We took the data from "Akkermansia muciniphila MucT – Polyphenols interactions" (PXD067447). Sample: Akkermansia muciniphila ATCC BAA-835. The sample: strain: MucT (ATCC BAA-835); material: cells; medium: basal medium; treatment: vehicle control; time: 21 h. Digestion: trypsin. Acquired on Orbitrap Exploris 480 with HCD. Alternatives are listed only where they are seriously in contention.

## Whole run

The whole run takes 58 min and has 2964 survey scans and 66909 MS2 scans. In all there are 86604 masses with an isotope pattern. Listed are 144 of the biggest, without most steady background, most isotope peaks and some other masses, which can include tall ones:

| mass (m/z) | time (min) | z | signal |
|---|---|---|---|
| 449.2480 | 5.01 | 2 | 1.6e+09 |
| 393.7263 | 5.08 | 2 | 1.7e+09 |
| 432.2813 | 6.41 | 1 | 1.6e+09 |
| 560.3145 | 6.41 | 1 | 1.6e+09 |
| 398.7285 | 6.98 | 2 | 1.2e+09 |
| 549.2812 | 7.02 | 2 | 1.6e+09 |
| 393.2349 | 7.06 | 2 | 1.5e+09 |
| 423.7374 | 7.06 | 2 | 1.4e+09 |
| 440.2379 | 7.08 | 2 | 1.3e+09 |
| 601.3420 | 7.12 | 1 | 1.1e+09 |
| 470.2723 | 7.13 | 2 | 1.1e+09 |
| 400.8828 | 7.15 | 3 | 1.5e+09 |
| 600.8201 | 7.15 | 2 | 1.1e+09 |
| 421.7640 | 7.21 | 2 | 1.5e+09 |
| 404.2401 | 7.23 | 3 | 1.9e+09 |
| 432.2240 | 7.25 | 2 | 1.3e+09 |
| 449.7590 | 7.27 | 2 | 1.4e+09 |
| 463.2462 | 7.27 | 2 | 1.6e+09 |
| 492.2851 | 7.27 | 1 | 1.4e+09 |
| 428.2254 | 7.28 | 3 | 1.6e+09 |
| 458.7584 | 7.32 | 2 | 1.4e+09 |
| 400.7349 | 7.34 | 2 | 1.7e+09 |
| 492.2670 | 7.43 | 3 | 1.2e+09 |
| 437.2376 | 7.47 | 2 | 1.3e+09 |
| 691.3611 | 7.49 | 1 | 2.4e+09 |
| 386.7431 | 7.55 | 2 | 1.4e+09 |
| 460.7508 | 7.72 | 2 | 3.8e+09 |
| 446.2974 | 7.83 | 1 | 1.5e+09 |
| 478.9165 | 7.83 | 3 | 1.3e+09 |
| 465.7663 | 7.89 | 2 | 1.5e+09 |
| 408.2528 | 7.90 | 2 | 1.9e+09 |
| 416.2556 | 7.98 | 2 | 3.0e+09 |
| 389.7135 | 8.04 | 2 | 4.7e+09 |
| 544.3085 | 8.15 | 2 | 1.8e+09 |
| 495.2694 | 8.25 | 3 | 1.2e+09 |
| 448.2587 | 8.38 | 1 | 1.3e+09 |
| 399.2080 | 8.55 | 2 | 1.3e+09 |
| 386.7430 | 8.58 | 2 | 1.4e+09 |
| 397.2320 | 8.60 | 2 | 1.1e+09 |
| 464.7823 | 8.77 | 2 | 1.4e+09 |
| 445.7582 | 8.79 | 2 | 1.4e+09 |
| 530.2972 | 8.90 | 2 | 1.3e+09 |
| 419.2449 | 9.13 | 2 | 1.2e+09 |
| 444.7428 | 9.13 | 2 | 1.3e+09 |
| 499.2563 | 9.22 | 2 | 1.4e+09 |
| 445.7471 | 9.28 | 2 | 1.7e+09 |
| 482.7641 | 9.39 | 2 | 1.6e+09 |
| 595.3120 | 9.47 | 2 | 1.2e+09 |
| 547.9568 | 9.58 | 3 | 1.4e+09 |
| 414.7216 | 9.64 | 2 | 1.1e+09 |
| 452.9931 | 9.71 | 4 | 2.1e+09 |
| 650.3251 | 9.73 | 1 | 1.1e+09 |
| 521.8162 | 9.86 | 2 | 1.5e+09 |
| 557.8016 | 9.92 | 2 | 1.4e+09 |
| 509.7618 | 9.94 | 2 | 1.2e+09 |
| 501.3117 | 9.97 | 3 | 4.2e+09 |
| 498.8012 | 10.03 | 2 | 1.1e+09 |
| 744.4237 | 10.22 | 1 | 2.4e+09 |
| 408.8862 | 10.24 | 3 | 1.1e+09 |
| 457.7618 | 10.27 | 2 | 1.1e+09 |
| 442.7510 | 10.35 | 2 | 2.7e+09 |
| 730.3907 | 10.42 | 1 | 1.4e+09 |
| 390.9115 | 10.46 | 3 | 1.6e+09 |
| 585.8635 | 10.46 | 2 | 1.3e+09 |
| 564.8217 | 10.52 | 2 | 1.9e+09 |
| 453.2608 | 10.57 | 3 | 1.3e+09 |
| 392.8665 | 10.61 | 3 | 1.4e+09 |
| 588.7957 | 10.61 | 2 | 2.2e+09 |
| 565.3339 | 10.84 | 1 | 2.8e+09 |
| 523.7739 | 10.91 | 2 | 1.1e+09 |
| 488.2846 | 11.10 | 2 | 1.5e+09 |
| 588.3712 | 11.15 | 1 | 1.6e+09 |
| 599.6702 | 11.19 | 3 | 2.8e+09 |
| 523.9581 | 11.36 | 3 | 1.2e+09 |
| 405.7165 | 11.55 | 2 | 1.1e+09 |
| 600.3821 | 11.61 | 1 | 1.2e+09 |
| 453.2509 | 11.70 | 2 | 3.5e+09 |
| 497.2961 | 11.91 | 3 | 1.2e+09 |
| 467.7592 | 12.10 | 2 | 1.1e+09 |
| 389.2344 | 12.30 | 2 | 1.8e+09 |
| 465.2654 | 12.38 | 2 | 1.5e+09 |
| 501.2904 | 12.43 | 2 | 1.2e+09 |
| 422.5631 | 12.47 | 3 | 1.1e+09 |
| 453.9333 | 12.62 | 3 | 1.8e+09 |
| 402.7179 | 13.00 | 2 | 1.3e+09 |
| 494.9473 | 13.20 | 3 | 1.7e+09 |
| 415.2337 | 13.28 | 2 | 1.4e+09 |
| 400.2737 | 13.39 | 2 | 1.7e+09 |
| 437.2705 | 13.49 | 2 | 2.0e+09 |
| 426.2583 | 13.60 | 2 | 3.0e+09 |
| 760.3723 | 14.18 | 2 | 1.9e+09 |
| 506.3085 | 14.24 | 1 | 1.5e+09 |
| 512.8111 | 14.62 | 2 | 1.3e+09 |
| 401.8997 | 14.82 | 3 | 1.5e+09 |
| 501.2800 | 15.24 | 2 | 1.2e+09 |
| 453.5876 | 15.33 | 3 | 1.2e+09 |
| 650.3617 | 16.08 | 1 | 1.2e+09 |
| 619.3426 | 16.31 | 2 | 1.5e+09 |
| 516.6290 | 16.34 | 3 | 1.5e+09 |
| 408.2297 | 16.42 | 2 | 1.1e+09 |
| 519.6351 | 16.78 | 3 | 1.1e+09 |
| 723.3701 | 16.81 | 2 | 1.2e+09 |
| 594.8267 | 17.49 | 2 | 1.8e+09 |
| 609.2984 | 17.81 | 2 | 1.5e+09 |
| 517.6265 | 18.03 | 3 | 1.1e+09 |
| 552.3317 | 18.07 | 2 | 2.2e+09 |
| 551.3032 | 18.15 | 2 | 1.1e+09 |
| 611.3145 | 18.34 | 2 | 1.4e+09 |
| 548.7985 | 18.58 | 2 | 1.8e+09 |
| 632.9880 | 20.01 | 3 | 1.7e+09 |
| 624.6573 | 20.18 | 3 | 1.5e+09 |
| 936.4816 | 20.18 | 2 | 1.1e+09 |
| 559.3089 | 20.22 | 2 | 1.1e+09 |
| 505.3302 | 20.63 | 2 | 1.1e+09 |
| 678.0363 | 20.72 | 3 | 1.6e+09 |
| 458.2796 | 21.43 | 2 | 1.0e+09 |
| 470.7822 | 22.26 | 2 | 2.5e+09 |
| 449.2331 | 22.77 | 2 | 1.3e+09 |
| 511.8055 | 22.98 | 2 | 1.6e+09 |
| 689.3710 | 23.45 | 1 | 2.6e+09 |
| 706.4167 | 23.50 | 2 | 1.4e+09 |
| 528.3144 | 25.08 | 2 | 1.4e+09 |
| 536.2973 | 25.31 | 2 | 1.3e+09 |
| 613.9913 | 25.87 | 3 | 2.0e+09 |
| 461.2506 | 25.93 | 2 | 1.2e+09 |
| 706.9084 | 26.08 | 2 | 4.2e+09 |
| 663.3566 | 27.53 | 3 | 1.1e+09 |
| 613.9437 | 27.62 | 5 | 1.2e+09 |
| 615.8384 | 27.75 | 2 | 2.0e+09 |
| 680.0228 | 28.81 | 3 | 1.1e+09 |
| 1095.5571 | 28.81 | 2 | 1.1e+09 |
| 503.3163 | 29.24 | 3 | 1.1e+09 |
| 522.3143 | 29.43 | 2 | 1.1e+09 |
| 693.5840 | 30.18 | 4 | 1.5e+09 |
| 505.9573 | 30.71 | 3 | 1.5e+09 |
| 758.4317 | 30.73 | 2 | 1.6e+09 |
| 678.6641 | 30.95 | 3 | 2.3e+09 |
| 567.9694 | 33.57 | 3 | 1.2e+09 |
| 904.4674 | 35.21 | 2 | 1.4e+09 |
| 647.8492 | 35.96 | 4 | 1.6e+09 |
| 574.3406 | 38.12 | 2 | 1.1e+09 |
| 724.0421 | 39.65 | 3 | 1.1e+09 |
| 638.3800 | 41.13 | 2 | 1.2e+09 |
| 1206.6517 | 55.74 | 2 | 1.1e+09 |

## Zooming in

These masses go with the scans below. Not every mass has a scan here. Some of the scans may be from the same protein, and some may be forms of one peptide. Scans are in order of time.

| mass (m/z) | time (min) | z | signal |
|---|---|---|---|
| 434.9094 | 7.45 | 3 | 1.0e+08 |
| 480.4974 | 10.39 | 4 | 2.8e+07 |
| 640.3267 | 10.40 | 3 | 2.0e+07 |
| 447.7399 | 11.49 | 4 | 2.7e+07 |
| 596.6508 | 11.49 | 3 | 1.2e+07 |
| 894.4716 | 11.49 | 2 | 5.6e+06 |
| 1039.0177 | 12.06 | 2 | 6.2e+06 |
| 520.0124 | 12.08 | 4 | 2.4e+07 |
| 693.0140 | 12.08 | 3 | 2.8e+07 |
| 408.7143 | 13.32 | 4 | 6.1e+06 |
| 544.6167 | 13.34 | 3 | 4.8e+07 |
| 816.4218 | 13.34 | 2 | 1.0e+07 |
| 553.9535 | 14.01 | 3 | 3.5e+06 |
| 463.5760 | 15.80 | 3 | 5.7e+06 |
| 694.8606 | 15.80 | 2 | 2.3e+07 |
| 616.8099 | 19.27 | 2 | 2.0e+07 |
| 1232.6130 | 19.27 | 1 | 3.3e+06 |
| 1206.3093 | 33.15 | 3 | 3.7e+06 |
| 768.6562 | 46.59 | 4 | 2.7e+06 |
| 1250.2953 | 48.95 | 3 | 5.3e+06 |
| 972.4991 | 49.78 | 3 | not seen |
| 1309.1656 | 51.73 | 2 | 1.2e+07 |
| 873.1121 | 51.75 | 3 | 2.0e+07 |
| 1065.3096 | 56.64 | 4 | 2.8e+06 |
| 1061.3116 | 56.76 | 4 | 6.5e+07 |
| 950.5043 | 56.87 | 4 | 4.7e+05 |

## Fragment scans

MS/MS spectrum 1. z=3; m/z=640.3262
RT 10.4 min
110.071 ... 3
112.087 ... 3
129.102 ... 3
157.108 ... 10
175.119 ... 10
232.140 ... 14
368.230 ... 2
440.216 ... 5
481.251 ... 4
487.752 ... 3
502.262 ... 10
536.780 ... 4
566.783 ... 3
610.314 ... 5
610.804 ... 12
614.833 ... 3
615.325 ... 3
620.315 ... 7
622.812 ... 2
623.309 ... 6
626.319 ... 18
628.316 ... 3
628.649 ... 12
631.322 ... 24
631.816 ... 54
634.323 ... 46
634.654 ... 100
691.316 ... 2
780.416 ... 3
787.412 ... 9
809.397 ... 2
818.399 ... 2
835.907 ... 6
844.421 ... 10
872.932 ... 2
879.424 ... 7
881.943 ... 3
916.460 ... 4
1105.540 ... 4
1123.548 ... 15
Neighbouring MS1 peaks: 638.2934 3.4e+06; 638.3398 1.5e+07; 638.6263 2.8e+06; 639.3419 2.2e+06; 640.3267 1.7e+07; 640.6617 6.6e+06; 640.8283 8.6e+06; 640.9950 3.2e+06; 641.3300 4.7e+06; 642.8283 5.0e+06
Fragment annotation: 634.654 prec-NH3^3; 634.323 prec-H2O^3; 232.140 y(2); 844.421 b(13)^2; 502.262 b(7)^2; 175.119 y(1); 157.108 y(1)-H2O; 787.412 y(7); 835.907 b(13)-NH3^2; 536.780 y(9)^2; 916.460 y(8); 112.087 immonium R-NH3; 566.783 b(8)^2; 614.833 y(10)^2; 872.932 b(14)^2; 691.316 b(5); 809.397 y(13)-NH3^2
Suggested sequence: QREYNRREPVVMEGR (0.90)
Probably mixed in: RPFPPGQHGMR [z=2] - 780.416 b(7); 879.424 y(8); 1105.540 b(10); 1123.548 y(10)

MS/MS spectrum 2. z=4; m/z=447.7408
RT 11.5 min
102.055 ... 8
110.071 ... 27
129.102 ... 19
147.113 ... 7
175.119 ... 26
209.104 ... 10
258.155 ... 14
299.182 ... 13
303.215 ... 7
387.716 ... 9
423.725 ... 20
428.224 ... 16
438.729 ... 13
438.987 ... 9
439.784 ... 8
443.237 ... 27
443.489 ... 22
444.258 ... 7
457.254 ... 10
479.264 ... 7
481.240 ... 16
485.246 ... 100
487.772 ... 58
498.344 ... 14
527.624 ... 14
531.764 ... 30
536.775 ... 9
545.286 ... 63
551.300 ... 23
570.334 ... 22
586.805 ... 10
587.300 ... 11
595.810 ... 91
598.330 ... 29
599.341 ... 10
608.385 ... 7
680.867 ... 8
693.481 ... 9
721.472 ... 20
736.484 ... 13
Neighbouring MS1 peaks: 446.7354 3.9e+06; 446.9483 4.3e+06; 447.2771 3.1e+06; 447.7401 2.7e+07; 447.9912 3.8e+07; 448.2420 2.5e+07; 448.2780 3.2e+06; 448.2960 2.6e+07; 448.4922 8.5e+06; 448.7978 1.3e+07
Fragment annotation: 485.246 b(5); 595.810 y(10)^2; 545.286 y(9)^2; 487.772 y(8)^2; 598.330 b(6); 443.237 prec-H2O^4; 570.334 a(6); 443.489 prec-NH3^4; 129.102 y(1)-H2O; 428.224 b(4); 299.182 b(3); 587.300 y(10)-NH3^2; 586.805 y(10)-H2O^2; 457.254 a(5); 387.716 y(6)^2; 536.775 y(9)-NH3^2; 680.867 y(12)^2; 102.055 immonium E; 147.113 y(1); 444.258 y(7)^2; 303.215 y(2); 479.264 y(8)-NH3^2
Suggested sequence: RAAEGLTDSIAERDRK (0.99)

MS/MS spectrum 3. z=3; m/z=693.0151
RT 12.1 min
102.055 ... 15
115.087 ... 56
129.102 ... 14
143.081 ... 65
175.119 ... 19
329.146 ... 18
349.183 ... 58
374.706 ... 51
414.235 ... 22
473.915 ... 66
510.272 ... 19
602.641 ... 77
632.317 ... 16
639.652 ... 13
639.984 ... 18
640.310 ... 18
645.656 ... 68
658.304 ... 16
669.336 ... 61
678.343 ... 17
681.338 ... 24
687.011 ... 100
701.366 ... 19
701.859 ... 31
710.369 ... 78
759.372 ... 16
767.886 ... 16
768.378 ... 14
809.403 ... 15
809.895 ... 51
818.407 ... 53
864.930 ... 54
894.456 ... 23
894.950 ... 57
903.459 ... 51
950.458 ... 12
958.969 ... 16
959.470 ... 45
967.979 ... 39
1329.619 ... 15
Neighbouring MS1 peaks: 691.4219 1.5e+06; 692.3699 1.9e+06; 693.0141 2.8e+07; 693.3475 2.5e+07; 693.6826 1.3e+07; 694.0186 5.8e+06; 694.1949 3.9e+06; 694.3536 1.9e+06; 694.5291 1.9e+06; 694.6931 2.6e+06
Fragment annotation: 687.011 prec-H2O^3; 710.369 y(12)^2; 602.641 y(16)^3; 645.656 y(17)^3; 143.081 b(2); 669.336 y(18)^3; 349.183 y(3); 894.950 y(16)-NH3^2; 115.087 a(2); 864.930 b(16)^2; 818.407 y(14)^2; 903.459 y(16)^2; 374.706 y(6)^2; 809.895 y(14)-NH3^2; 959.470 y(17)-NH3^2; 967.979 y(17)^2; 701.859 y(12)-NH3^2; 894.456 y(16)-H2O^2; 510.272 y(8)^2; 175.119 y(1); 701.366 y(12)-H2O^2; 329.146 b(4); 759.372 y(13)-NH3^2; 767.886 y(13)^2; 658.304 b(7); 958.969 y(17)-H2O^2; 1329.619 b(13); 809.403 y(14)-H2O^2; 102.055 immonium E
Suggested sequence: AAEGLTDSIAERDRKDSSR (0.99)

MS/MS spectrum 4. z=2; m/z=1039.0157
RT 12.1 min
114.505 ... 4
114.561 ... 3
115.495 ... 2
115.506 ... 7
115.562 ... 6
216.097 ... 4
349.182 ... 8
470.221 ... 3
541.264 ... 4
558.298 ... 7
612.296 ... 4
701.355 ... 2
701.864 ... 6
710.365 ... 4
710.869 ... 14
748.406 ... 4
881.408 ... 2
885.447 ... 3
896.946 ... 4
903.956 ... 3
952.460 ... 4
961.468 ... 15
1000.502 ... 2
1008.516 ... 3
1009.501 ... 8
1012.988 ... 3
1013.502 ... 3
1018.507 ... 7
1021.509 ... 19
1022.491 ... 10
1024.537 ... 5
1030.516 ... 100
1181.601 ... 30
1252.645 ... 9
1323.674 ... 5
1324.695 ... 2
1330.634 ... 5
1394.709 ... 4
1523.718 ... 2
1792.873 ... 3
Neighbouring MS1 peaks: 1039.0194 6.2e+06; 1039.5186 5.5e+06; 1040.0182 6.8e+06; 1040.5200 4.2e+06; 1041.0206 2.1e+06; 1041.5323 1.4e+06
Fragment annotation: 1030.516 prec-NH3^2; 349.182 y(3); 701.864 y(12)-NH3^2; 710.365 y(12)^2; 748.406 y(6); 701.355 y(12)-H2O^2
Suggested sequence: AAEGLTDSIAERDRKDSSR (0.60)

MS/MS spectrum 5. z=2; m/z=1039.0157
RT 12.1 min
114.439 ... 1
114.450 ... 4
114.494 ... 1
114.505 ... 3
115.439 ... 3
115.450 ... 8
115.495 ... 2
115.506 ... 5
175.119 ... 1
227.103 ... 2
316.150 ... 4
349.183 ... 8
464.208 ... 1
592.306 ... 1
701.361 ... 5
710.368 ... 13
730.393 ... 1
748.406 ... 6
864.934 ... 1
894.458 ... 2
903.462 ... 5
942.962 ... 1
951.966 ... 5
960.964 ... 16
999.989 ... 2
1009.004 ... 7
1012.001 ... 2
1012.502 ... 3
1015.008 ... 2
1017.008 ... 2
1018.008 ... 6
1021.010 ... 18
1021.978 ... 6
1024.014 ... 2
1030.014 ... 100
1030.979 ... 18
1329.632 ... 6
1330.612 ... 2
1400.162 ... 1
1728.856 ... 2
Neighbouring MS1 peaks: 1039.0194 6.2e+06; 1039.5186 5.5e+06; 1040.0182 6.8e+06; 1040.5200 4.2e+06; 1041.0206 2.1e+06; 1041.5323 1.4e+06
Same neutral mass as scan 3, in a different charge state and at about the same time. Shared peaks include that scan's b(13), b(16)^2, y(1), y(3), y(12)^2 and y(16)^2.
Fragment annotation: 1030.014 prec-H2O^2; 710.368 y(12)^2; 349.183 y(3); 748.406 y(6); 1329.632 b(13); 701.361 y(12)-H2O^2; 951.966 b(18)^2; 903.462 y(16)^2; 316.150 DSI internal; 1728.856 b(16); 894.458 y(16)-H2O^2; 592.306 y(5); 864.934 b(16)^2; 730.393 y(6)-H2O; 464.208 y(4); 175.119 y(1); 942.962 b(18)-H2O^2
Suggested sequence: AAEGLTDSIAERDRKDSSR (0.90)

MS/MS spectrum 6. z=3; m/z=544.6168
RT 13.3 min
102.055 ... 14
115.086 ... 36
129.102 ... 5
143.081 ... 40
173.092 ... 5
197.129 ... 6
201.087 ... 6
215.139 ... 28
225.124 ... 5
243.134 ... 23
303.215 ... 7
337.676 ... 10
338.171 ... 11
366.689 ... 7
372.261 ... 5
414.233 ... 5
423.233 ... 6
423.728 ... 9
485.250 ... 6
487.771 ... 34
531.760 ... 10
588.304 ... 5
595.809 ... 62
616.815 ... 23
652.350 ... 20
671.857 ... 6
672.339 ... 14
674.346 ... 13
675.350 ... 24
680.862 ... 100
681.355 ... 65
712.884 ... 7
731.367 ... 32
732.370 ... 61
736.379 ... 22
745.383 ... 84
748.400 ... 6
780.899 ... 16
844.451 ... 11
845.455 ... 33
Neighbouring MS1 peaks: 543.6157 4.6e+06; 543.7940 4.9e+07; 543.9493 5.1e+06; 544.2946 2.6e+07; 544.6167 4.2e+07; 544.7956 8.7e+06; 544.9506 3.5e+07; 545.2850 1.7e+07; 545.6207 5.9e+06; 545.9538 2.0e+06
Against scan 2, the neutral mass is about 156.11 Da lighter. Recurring here: that scan's y(2), y(8)^2, y(10)^2 and y(12)^2. Shifted by that mass: scan 2's b(3) to 143.081 (b(2) here).
Fragment annotation: 680.862 y(12)^2; 745.383 y(13)^2; 595.809 y(10)^2; 143.081 b(2); 115.086 a(2); 487.771 y(8)^2; 215.139 LT internal; 736.379 y(13)-H2O^2; 652.350 y(11)^2; 780.899 y(14)^2; 102.055 immonium E; 303.215 y(2); 671.857 y(12)-H2O^2; 201.087 AE internal; 197.129 LT-H2O internal; 173.092 AE-CO internal; 129.102 y(1)-H2O
Suggested sequence: AAEGLTDSIAERDRK (0.99)

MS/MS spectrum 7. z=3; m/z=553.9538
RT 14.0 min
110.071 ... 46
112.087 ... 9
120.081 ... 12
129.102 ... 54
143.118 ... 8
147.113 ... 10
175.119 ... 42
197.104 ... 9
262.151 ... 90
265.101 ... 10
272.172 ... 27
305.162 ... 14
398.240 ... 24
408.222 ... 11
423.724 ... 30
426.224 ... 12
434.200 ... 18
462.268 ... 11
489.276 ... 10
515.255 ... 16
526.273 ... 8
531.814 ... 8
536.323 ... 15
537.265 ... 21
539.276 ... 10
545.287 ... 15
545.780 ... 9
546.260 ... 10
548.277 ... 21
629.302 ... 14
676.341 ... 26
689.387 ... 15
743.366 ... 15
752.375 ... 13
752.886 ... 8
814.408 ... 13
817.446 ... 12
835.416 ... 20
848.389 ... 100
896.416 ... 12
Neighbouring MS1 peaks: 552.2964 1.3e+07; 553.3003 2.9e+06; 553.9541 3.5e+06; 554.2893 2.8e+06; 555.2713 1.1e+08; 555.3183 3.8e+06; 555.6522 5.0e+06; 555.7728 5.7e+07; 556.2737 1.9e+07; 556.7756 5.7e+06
Fragment annotation: 175.119 y(1); 423.724 y(7)^2; 548.277 prec-NH3^3; 743.366 b(14)^2; 629.302 y(5)-NH3; 814.408 b(8); 752.375 y(14)^2; 112.087 immonium R-NH3
Suggested sequence: RAAEGLTDSIAERDR (0.60)

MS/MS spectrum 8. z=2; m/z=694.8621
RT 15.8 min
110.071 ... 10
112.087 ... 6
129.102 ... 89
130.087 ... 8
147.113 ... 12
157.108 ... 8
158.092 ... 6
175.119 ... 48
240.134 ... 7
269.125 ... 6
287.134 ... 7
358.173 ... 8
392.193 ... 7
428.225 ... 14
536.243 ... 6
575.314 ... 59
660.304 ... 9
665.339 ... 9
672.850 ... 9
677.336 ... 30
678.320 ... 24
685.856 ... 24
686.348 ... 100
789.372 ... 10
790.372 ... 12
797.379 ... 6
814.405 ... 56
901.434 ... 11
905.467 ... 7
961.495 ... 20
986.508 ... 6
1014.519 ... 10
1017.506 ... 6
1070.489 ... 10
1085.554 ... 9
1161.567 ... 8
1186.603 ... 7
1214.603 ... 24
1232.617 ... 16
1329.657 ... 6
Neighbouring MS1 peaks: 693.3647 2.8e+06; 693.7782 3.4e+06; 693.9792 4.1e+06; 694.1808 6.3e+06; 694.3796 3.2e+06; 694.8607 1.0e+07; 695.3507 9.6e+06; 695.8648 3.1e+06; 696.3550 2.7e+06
Fragment annotation: 686.348 prec-NH3^2; 575.314 y(5); 814.405 b(8); 175.119 y(1); 1214.603 b(12); 685.856 prec-H2O^2; 961.495 y(9); 1232.617 y(12); 428.225 b(4); 901.434 b(9); 1014.519 b(10); 1085.554 b(11); 157.108 y(1)-H2O; 358.173 y(3)-NH3; 1161.567 y(11); 1186.603 a(12); 287.134 y(2)-NH3; 158.092 y(1)-NH3; 112.087 immonium R-NH3; 797.379 b(8)-NH3
Suggested sequence: RAAEGLTDSIAER (0.99)

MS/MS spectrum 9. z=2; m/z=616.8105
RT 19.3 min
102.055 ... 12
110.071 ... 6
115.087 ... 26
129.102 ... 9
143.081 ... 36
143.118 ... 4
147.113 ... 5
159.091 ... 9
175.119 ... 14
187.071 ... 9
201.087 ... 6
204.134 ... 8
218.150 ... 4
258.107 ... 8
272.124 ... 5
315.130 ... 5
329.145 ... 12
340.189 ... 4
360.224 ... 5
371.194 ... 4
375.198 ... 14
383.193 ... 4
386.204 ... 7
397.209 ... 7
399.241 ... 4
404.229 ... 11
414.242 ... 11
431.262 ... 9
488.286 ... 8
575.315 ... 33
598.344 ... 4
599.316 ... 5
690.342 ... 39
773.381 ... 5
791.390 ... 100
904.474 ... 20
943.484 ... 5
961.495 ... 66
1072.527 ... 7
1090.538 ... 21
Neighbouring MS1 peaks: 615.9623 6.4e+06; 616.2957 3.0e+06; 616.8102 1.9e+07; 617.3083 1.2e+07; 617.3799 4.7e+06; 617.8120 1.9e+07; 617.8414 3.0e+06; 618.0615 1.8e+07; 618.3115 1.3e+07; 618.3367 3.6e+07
Compared with scan 8, the neutral mass is about 156.10 Da lighter. Recurring here: scan 8's y(1), y(5) and y(9). Moved by the same mass: that scan's b(4) to 272.124 (b(3) here).
Fragment annotation: 791.390 y(7); 961.495 y(9); 690.342 y(6); 143.081 b(2); 575.315 y(5); 115.087 a(2); 1090.538 y(10); 904.474 y(8); 175.119 y(1); 375.198 y(3); 102.055 immonium E; 329.145 b(4); 187.071 EG internal; 258.107 AEG internal; 488.286 y(4); 1072.527 y(10)-H2O; 201.087 AE internal; 272.124 b(3); 943.484 y(9)-H2O; 773.381 y(7)-H2O; 371.194 AEGL internal
Suggested sequence: AAEGLTDSIAER (0.99)

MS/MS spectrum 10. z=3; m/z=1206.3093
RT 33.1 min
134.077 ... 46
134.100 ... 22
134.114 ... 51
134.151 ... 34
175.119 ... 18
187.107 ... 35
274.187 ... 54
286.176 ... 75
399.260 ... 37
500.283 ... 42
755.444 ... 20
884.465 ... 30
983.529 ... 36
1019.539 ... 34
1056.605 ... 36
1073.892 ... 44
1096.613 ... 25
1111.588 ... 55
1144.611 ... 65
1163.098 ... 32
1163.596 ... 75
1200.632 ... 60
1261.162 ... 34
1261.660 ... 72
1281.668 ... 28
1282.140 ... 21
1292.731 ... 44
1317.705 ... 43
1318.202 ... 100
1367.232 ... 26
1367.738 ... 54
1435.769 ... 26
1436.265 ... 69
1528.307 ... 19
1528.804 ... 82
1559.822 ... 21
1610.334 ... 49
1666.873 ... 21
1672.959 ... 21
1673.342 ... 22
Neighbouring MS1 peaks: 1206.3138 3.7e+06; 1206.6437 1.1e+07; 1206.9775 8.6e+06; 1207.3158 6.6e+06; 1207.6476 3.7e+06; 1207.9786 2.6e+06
Fragment annotation: 1318.202 y(24)^2 isotope; 1163.596 b(21)^2 isotope; 286.176 b(3); 1261.660 y(23)^2 isotope; 1436.265 y(26)^2 isotope; 1200.632 prec-NH3^3; 274.187 y(2); 1367.738 y(25)^2 isotope; 1292.731 y(12); 1317.705 y(24)^2; 500.283 y(4); 399.260 b(4); 983.529 b(9); 1056.605 y(10); 187.107 b(2); 1261.162 y(23)^2; 1163.098 b(21)^2; 884.465 b(8); 1367.232 y(25)^2; 1435.769 y(26)^2; 1096.613 b(10); 755.444 y(7); 1528.307 y(28)^2; 175.119 y(1)
Suggested sequence: SVVLYGQHVLGEELTSRQVNDHVSTIAAIPEVR (0.90)

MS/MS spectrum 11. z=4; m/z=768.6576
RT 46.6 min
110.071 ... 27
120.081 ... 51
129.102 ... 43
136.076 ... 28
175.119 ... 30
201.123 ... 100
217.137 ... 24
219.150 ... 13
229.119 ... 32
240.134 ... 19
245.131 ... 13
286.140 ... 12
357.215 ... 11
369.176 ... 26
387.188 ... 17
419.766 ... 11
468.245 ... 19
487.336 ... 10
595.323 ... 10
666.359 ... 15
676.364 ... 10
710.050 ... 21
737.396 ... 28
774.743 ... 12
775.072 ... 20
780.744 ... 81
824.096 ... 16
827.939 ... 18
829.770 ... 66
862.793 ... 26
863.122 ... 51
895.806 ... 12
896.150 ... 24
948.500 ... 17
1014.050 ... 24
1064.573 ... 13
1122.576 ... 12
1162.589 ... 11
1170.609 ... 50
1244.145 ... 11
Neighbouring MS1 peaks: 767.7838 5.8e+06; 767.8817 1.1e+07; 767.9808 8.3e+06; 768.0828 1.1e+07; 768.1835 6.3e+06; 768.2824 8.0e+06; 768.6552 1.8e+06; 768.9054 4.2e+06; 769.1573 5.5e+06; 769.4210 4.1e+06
Fragment annotation: 201.123 a(2); 780.744 y(20)^3; 829.770 y(21)^3; 120.081 immonium F; 863.122 y(22)^3 isotope; 1170.609 y(20)^2; 229.119 b(2); 175.119 y(1); 737.396 y(13)-H2O^2; 136.076 immonium Y; 369.176 b(4)-H2O; 862.793 y(22)^3; 1014.050 y(17)^2; 710.050 y(18)^3; 468.245 b(5)-H2O; 827.939 y(14)^2; 387.188 b(4); 948.500 y(25)^3; 1064.573 y(18)^2; 245.131 FP internal; 895.806 y(23)^3; 286.140 b(3); 1244.145 y(21)^2; 357.215 GTVV internal; 676.364 y(17)^3
Suggested sequence: DIGTVVFPDTPFKYFVTASEEVRAARR (0.90)

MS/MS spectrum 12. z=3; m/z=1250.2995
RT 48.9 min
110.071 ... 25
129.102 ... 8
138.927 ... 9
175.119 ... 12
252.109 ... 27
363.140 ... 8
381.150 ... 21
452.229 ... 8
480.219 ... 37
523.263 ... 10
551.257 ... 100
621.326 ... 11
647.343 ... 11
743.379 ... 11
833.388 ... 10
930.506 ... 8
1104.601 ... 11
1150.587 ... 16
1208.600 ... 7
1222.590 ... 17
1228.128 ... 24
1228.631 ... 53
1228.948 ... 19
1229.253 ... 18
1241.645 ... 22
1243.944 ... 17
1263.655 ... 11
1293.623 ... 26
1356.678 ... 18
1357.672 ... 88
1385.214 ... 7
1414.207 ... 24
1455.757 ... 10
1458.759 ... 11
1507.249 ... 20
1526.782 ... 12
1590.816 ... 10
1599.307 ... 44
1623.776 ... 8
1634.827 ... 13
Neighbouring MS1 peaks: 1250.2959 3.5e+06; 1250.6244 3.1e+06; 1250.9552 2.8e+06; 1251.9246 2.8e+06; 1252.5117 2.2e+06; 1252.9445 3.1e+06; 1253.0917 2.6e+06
Fragment annotation: no ion series assigned
Suggested sequence: unknown

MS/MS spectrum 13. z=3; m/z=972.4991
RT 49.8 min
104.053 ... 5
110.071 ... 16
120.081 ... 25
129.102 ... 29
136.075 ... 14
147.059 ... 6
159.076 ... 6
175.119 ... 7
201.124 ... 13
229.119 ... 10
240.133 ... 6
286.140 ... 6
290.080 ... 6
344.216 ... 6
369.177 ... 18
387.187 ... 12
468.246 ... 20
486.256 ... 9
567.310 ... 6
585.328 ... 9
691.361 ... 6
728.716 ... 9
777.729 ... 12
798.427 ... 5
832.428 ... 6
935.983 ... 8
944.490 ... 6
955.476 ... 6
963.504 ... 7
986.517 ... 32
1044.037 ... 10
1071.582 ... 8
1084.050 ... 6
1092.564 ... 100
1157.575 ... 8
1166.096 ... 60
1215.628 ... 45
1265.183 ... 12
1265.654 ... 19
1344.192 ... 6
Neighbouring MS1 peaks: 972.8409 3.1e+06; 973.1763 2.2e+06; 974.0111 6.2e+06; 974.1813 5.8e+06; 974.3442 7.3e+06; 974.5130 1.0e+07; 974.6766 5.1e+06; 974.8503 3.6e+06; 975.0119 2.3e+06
Against scan 11, this peptide measures about 156.13 Da lighter. The peaks in common include that scan's b(2), b(3), b(4) and y(1). Shifted by that mass, divided by the ion's charge: scan 11's y(17)^2 to 935.983 (y(16)^2 here), y(18)^2 to 986.517 (y(17)^2 here), y(20)^2 to 1092.564 (y(19)^2 here), y(21)^2 to 1166.096 (y(20)^2 here).
Fragment annotation: 1092.564 y(19)^2; 1166.096 y(20)^2; 1215.628 y(21)^2; 986.517 y(17)^2; 120.081 immonium F; 468.246 b(5)-H2O; 369.177 b(4)-H2O; 136.075 immonium Y; 201.124 a(2); 387.187 b(4); 1265.183 y(22)^2; 1044.037 y(18)^2; 229.119 b(2); 486.256 b(5); 585.328 b(6); 1157.575 y(20)-NH3^2; 935.983 y(16)^2; 175.119 y(1); 1344.192 y(24)^2; 567.310 b(6)-H2O; 1084.050 y(19)-NH3^2; 286.140 b(3); 159.076 GT internal; 944.490 b(9)
Suggested sequence: DIGTVVFPDTPFKYFVTASEEVRAAR (0.90)

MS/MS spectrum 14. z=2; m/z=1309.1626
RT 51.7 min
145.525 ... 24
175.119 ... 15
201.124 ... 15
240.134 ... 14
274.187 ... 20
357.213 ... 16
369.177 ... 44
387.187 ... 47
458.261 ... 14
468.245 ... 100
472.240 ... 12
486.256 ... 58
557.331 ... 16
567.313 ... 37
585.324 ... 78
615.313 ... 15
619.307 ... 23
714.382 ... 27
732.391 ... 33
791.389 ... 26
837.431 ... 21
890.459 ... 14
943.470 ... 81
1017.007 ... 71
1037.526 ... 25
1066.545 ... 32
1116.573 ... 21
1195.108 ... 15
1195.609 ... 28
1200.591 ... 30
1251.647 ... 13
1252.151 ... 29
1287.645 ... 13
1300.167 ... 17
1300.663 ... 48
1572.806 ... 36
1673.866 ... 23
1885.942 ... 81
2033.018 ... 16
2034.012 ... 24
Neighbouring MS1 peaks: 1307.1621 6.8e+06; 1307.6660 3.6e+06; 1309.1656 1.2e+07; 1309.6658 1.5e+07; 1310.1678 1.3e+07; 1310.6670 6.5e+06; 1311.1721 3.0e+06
Compared with scan 13, the neutral mass is about 298.16 Da lighter. The peaks in common include scan 13's b(4), b(5), b(6) and y(1). Moved by the same mass, divided by the ion's charge: scan 13's y(17)^2 to 837.431 (y(14)^2 here), y(19)^2 to 943.470 (y(16)^2 here), y(20)^2 to 1017.007 (y(17)^2 here), y(21)^2 to 1066.545 (y(18)^2 here), y(24)^2 to 1195.108 (y(21)^2 here).
Fragment annotation: 468.245 b(5)-H2O; 1885.942 y(16); 943.470 y(16)^2; 585.324 b(6); 1017.007 y(17)^2; 486.256 b(5); 1300.663 prec-H2O^2 isotope; 387.187 b(4); 369.177 b(4)-H2O; 567.313 b(6)-H2O; 1572.806 y(13); 732.391 b(7); 1066.545 y(18)^2; 1200.591 y(10); 1252.151 y(22)^2 isotope; 1195.609 y(21)^2 isotope; 714.382 b(7)-H2O; 791.389 y(7); 1037.526 y(9); 2034.012 y(17) isotope; 1673.866 y(14); 619.307 y(5); 837.431 y(14)^2; 274.187 y(2); 1300.167 prec-H2O^2; 2033.018 y(17); 557.331 a(6); 357.213 GTVV internal; 175.119 y(1); 1195.108 y(21)^2; 201.124 a(2); 890.459 y(8); 458.261 a(5); 1251.647 y(22)^2
Suggested sequence: DIGTVVFPDTPFKYFVTASEEVR (0.99)

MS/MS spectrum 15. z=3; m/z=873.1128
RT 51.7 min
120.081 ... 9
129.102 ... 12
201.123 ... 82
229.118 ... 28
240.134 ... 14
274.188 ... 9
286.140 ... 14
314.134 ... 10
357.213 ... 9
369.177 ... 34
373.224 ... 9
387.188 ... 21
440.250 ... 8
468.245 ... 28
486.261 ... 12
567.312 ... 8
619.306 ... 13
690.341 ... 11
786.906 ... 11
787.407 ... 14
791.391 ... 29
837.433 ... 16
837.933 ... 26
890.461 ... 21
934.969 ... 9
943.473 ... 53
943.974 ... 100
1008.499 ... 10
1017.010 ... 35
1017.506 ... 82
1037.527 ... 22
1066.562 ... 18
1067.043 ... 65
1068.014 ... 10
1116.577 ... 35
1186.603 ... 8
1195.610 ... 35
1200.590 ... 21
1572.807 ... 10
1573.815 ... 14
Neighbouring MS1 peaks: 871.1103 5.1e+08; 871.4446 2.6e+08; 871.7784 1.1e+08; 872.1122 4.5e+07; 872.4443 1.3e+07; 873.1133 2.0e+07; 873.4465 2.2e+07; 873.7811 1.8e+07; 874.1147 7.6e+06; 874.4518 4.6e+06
Same neutral mass as scan 14, in a different charge state and at about the same time. Recurring here: that scan's y(7), y(8), y(9), y(10), y(13), y(14)^2, y(16)^2 and y(17)^2.
Fragment annotation: 943.974 y(16)^2 isotope; 201.123 a(2); 1017.506 y(17)^2 isotope; 943.473 y(16)^2; 1017.010 y(17)^2; 369.177 b(4)-H2O; 791.391 y(7); 468.245 b(5)-H2O; 229.118 b(2); 837.933 y(14)^2 isotope; 1037.527 y(9); 1200.590 y(10); 890.461 y(8); 387.188 b(4); 837.433 y(14)^2; 286.140 b(3); 787.407 y(13)^2 isotope; 1573.815 y(13) isotope; 619.306 y(5); 486.261 b(5); 786.906 y(13)^2; 690.341 y(6); 1572.807 y(13); 314.134 PDT internal; 1008.499 y(17)-NH3^2; 120.081 immonium F; 274.188 y(2); 373.224 PFK internal; 357.213 GTVV internal; 1186.603 y(21)-NH3^2; 567.312 b(6)-H2O
Suggested sequence: DIGTVVFPDTPFKYFVTASEEVR (0.99)

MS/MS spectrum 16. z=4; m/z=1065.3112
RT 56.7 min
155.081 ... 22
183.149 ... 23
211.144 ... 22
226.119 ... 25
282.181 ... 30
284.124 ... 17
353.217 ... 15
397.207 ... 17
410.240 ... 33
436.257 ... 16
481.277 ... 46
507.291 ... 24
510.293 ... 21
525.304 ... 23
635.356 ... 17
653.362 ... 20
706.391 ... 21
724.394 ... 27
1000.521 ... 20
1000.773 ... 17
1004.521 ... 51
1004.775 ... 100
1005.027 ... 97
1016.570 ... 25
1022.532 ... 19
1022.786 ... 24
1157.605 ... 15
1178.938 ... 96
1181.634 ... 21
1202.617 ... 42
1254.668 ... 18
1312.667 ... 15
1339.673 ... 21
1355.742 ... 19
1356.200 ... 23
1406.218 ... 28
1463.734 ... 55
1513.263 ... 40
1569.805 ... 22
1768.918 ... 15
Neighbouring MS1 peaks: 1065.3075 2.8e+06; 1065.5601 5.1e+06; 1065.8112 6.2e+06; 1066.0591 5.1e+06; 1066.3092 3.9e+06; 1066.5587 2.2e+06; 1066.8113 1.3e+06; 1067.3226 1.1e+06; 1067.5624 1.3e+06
Fragment annotation: 1004.775 y(36)^4 isotope; 1005.027 y(36)^4 2nd isotope; 1178.938 y(31)^3; 1463.734 y(25)^2; 1004.521 y(36)^4; 481.277 PLAQA internal; 1202.617 y(32)^3; 1513.263 y(26)^2; 410.240 PLAQ internal; 282.181 APL internal; 1406.218 y(24)^2; 724.394 b(8); 1016.570 y(17)^2; 226.119 b(3)-H2O; 507.291 b(6)-H2O; 525.304 b(6); 183.149 PL-CO internal; 211.144 PL internal; 1569.805 y(27)^2; 155.081 b(2)-H2O; 510.293 PDALL internal; 706.391 b(8)-H2O; 653.362 b(7); 1254.668 y(21)^2; 397.207 PDAL internal; 284.124 APD internal; 635.356 y(16)^3; 436.257 b(5)-H2O; 353.217 APLA internal
Suggested sequence: ATAPLAQAPDALLVDTSDM[Oxidation]TIDQVVRFITDNIQQKLSSR (0.90)

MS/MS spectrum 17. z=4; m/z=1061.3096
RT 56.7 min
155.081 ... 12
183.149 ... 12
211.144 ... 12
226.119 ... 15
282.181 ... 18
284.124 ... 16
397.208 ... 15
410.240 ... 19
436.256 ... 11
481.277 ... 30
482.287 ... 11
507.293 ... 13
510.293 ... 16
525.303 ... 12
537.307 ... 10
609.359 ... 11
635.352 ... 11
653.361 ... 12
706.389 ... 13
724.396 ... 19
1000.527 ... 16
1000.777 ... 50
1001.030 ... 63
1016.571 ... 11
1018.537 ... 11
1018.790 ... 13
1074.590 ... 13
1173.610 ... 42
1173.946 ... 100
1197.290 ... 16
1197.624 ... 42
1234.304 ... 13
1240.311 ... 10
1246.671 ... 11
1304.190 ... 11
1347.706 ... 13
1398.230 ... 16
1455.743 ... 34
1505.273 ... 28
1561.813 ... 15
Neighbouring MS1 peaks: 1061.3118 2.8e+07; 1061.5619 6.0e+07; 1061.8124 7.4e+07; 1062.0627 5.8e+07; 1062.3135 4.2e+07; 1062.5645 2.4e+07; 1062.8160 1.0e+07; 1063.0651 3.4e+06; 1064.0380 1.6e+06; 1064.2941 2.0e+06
Compared with scan 16, this peptide measures about 16.01 Da lighter. The peaks in common include scan 16's b(6), b(7), b(8) and y(17)^2. Moved by the same mass, divided by the ion's charge: that scan's y(21)^2 to 1246.671, y(24)^2 to 1398.230, y(25)^2 to 1455.743, y(26)^2 to 1505.273, y(27)^2 to 1561.813.
Fragment annotation: 1173.946 y(31)^3 isotope; 1001.030 y(36)^4 2nd isotope; 1000.777 y(36)^4 isotope; 1173.610 y(31)^3; 1197.624 y(32)^3 isotope; 1455.743 y(25)^2; 481.277 PLAQA internal; 1505.273 y(26)^2; 724.396 b(8); 410.240 PLAQ internal; 282.181 APL internal; 1000.527 y(36)^4; 284.124 APD internal; 1197.290 y(32)^3; 1398.230 y(24)^2; 510.293 PDALL internal; 397.208 PDAL internal; 1561.813 y(27)^2; 226.119 b(3)-H2O; 706.389 b(8)-H2O; 1347.706 y(23)^2; 507.293 b(6)-H2O; 653.361 b(7); 155.081 b(2)-H2O; 525.303 b(6); 1246.671 y(21)^2; 1016.571 y(17)^2; 436.256 b(5)-H2O; 609.359 PDALLV internal; 1304.190 y(22)^2; 537.307 y(9)^2
Suggested sequence: ATAPLAQAPDALLVDTSDMTIDQVVRFITDNIQQKLSSR (0.90)

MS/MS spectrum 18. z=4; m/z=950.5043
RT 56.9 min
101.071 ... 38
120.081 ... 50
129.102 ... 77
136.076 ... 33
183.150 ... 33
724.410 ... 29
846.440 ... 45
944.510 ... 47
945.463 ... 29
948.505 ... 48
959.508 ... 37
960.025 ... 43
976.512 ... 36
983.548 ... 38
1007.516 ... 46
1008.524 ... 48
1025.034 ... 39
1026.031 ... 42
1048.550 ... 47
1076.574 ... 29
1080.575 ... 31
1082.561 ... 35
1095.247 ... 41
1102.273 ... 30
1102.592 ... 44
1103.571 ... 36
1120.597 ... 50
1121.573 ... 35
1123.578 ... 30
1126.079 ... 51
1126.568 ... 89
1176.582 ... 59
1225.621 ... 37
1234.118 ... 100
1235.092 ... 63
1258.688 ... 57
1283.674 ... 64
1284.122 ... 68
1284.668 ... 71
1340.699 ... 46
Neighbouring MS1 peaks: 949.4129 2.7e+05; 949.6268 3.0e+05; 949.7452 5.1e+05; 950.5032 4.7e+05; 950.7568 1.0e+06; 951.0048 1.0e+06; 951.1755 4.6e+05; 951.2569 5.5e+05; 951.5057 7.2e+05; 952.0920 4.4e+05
Against scan 17, this peptide measures about 443.22 Da lighter. Shared peaks include that scan's b(8). Moved by the same mass, divided by the ion's charge: scan 17's y(22)^2 to 1082.561 (y(18)^2 here), y(23)^2 to 1126.079 (y(19)^2 here), y(25)^2 to 1234.118 (y(21)^2 here).
Fragment annotation: 1234.118 y(21)^2; 129.102 y(1)-H2O; 1176.582 y(20)^2; 1126.079 y(19)^2; 120.081 immonium F; 1120.597 b(12); 1008.524 b(11) isotope; 1007.516 b(11); 846.440 y(7); 1102.592 b(12)-H2O; 1025.034 y(17)^2; 101.071 immonium Q; 1225.621 y(21)-NH3^2; 959.508 y(8); 1103.571 b(12)-NH3; 1082.561 y(18)^2; 724.410 b(8)
Suggested sequence: ATAPLAQAPDALLVDTSDMTIDQVVRFITDNIQQK (0.90)

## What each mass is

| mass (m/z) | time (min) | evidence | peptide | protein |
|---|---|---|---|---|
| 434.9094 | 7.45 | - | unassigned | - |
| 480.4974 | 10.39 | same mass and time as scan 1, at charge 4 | QREYNRREPVVMEGR | cmk |
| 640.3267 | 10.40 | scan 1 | QREYNRREPVVMEGR | cmk |
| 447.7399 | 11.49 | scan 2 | RAAEGLTDSIAERDRK | cmk |
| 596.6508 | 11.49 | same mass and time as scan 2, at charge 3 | RAAEGLTDSIAERDRK | cmk |
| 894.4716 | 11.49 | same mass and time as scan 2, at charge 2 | RAAEGLTDSIAERDRK | cmk |
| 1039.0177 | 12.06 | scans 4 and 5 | AAEGLTDSIAERDRKDSSR | cmk |
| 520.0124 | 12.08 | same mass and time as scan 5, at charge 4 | AAEGLTDSIAERDRKDSSR | cmk |
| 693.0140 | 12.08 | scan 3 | AAEGLTDSIAERDRKDSSR | cmk |
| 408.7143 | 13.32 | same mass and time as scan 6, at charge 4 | AAEGLTDSIAERDRK | cmk |
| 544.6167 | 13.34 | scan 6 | AAEGLTDSIAERDRK | cmk |
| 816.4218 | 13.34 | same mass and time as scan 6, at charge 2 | AAEGLTDSIAERDRK | cmk |
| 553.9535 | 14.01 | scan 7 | RAAEGLTDSIAERDR (uncertain) | cmk, if the peptide is right |
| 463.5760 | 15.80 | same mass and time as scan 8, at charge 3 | RAAEGLTDSIAER | cmk |
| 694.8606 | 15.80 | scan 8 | RAAEGLTDSIAER | cmk |
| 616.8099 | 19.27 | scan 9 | AAEGLTDSIAER | cmk |
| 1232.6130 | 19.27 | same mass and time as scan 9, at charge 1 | AAEGLTDSIAER | cmk |
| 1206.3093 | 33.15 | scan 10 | SVVLYGQHVLGEELTSRQVNDHVSTIAAIPEVR | cmk |
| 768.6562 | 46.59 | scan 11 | DIGTVVFPDTPFKYFVTASEEVRAARR | cmk |
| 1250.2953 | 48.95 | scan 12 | unassigned | - |
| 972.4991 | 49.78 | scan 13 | DIGTVVFPDTPFKYFVTASEEVRAAR | cmk |
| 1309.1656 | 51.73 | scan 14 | DIGTVVFPDTPFKYFVTASEEVR | cmk |
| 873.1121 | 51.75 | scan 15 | DIGTVVFPDTPFKYFVTASEEVR | cmk |
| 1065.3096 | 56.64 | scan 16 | ATAPLAQAPDALLVDTSDM[Oxidation]TIDQVVRFITDNIQQKLSSR | cmk |
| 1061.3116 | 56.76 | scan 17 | ATAPLAQAPDALLVDTSDMTIDQVVRFITDNIQQKLSSR | cmk |
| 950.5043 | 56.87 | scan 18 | ATAPLAQAPDALLVDTSDMTIDQVVRFITDNIQQK | cmk |

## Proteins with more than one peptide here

- Scans 1, 2, 3, 5, 6, 8, 9, 10, 11, 13, 14, 15, 16, 17 and 18: 12 peptides of Cytidylate kinase (cmk, B2UPF4). These scans cover residues 75-107 and 114-213 of its 213 residues. Scans 4 and 7 may belong here too.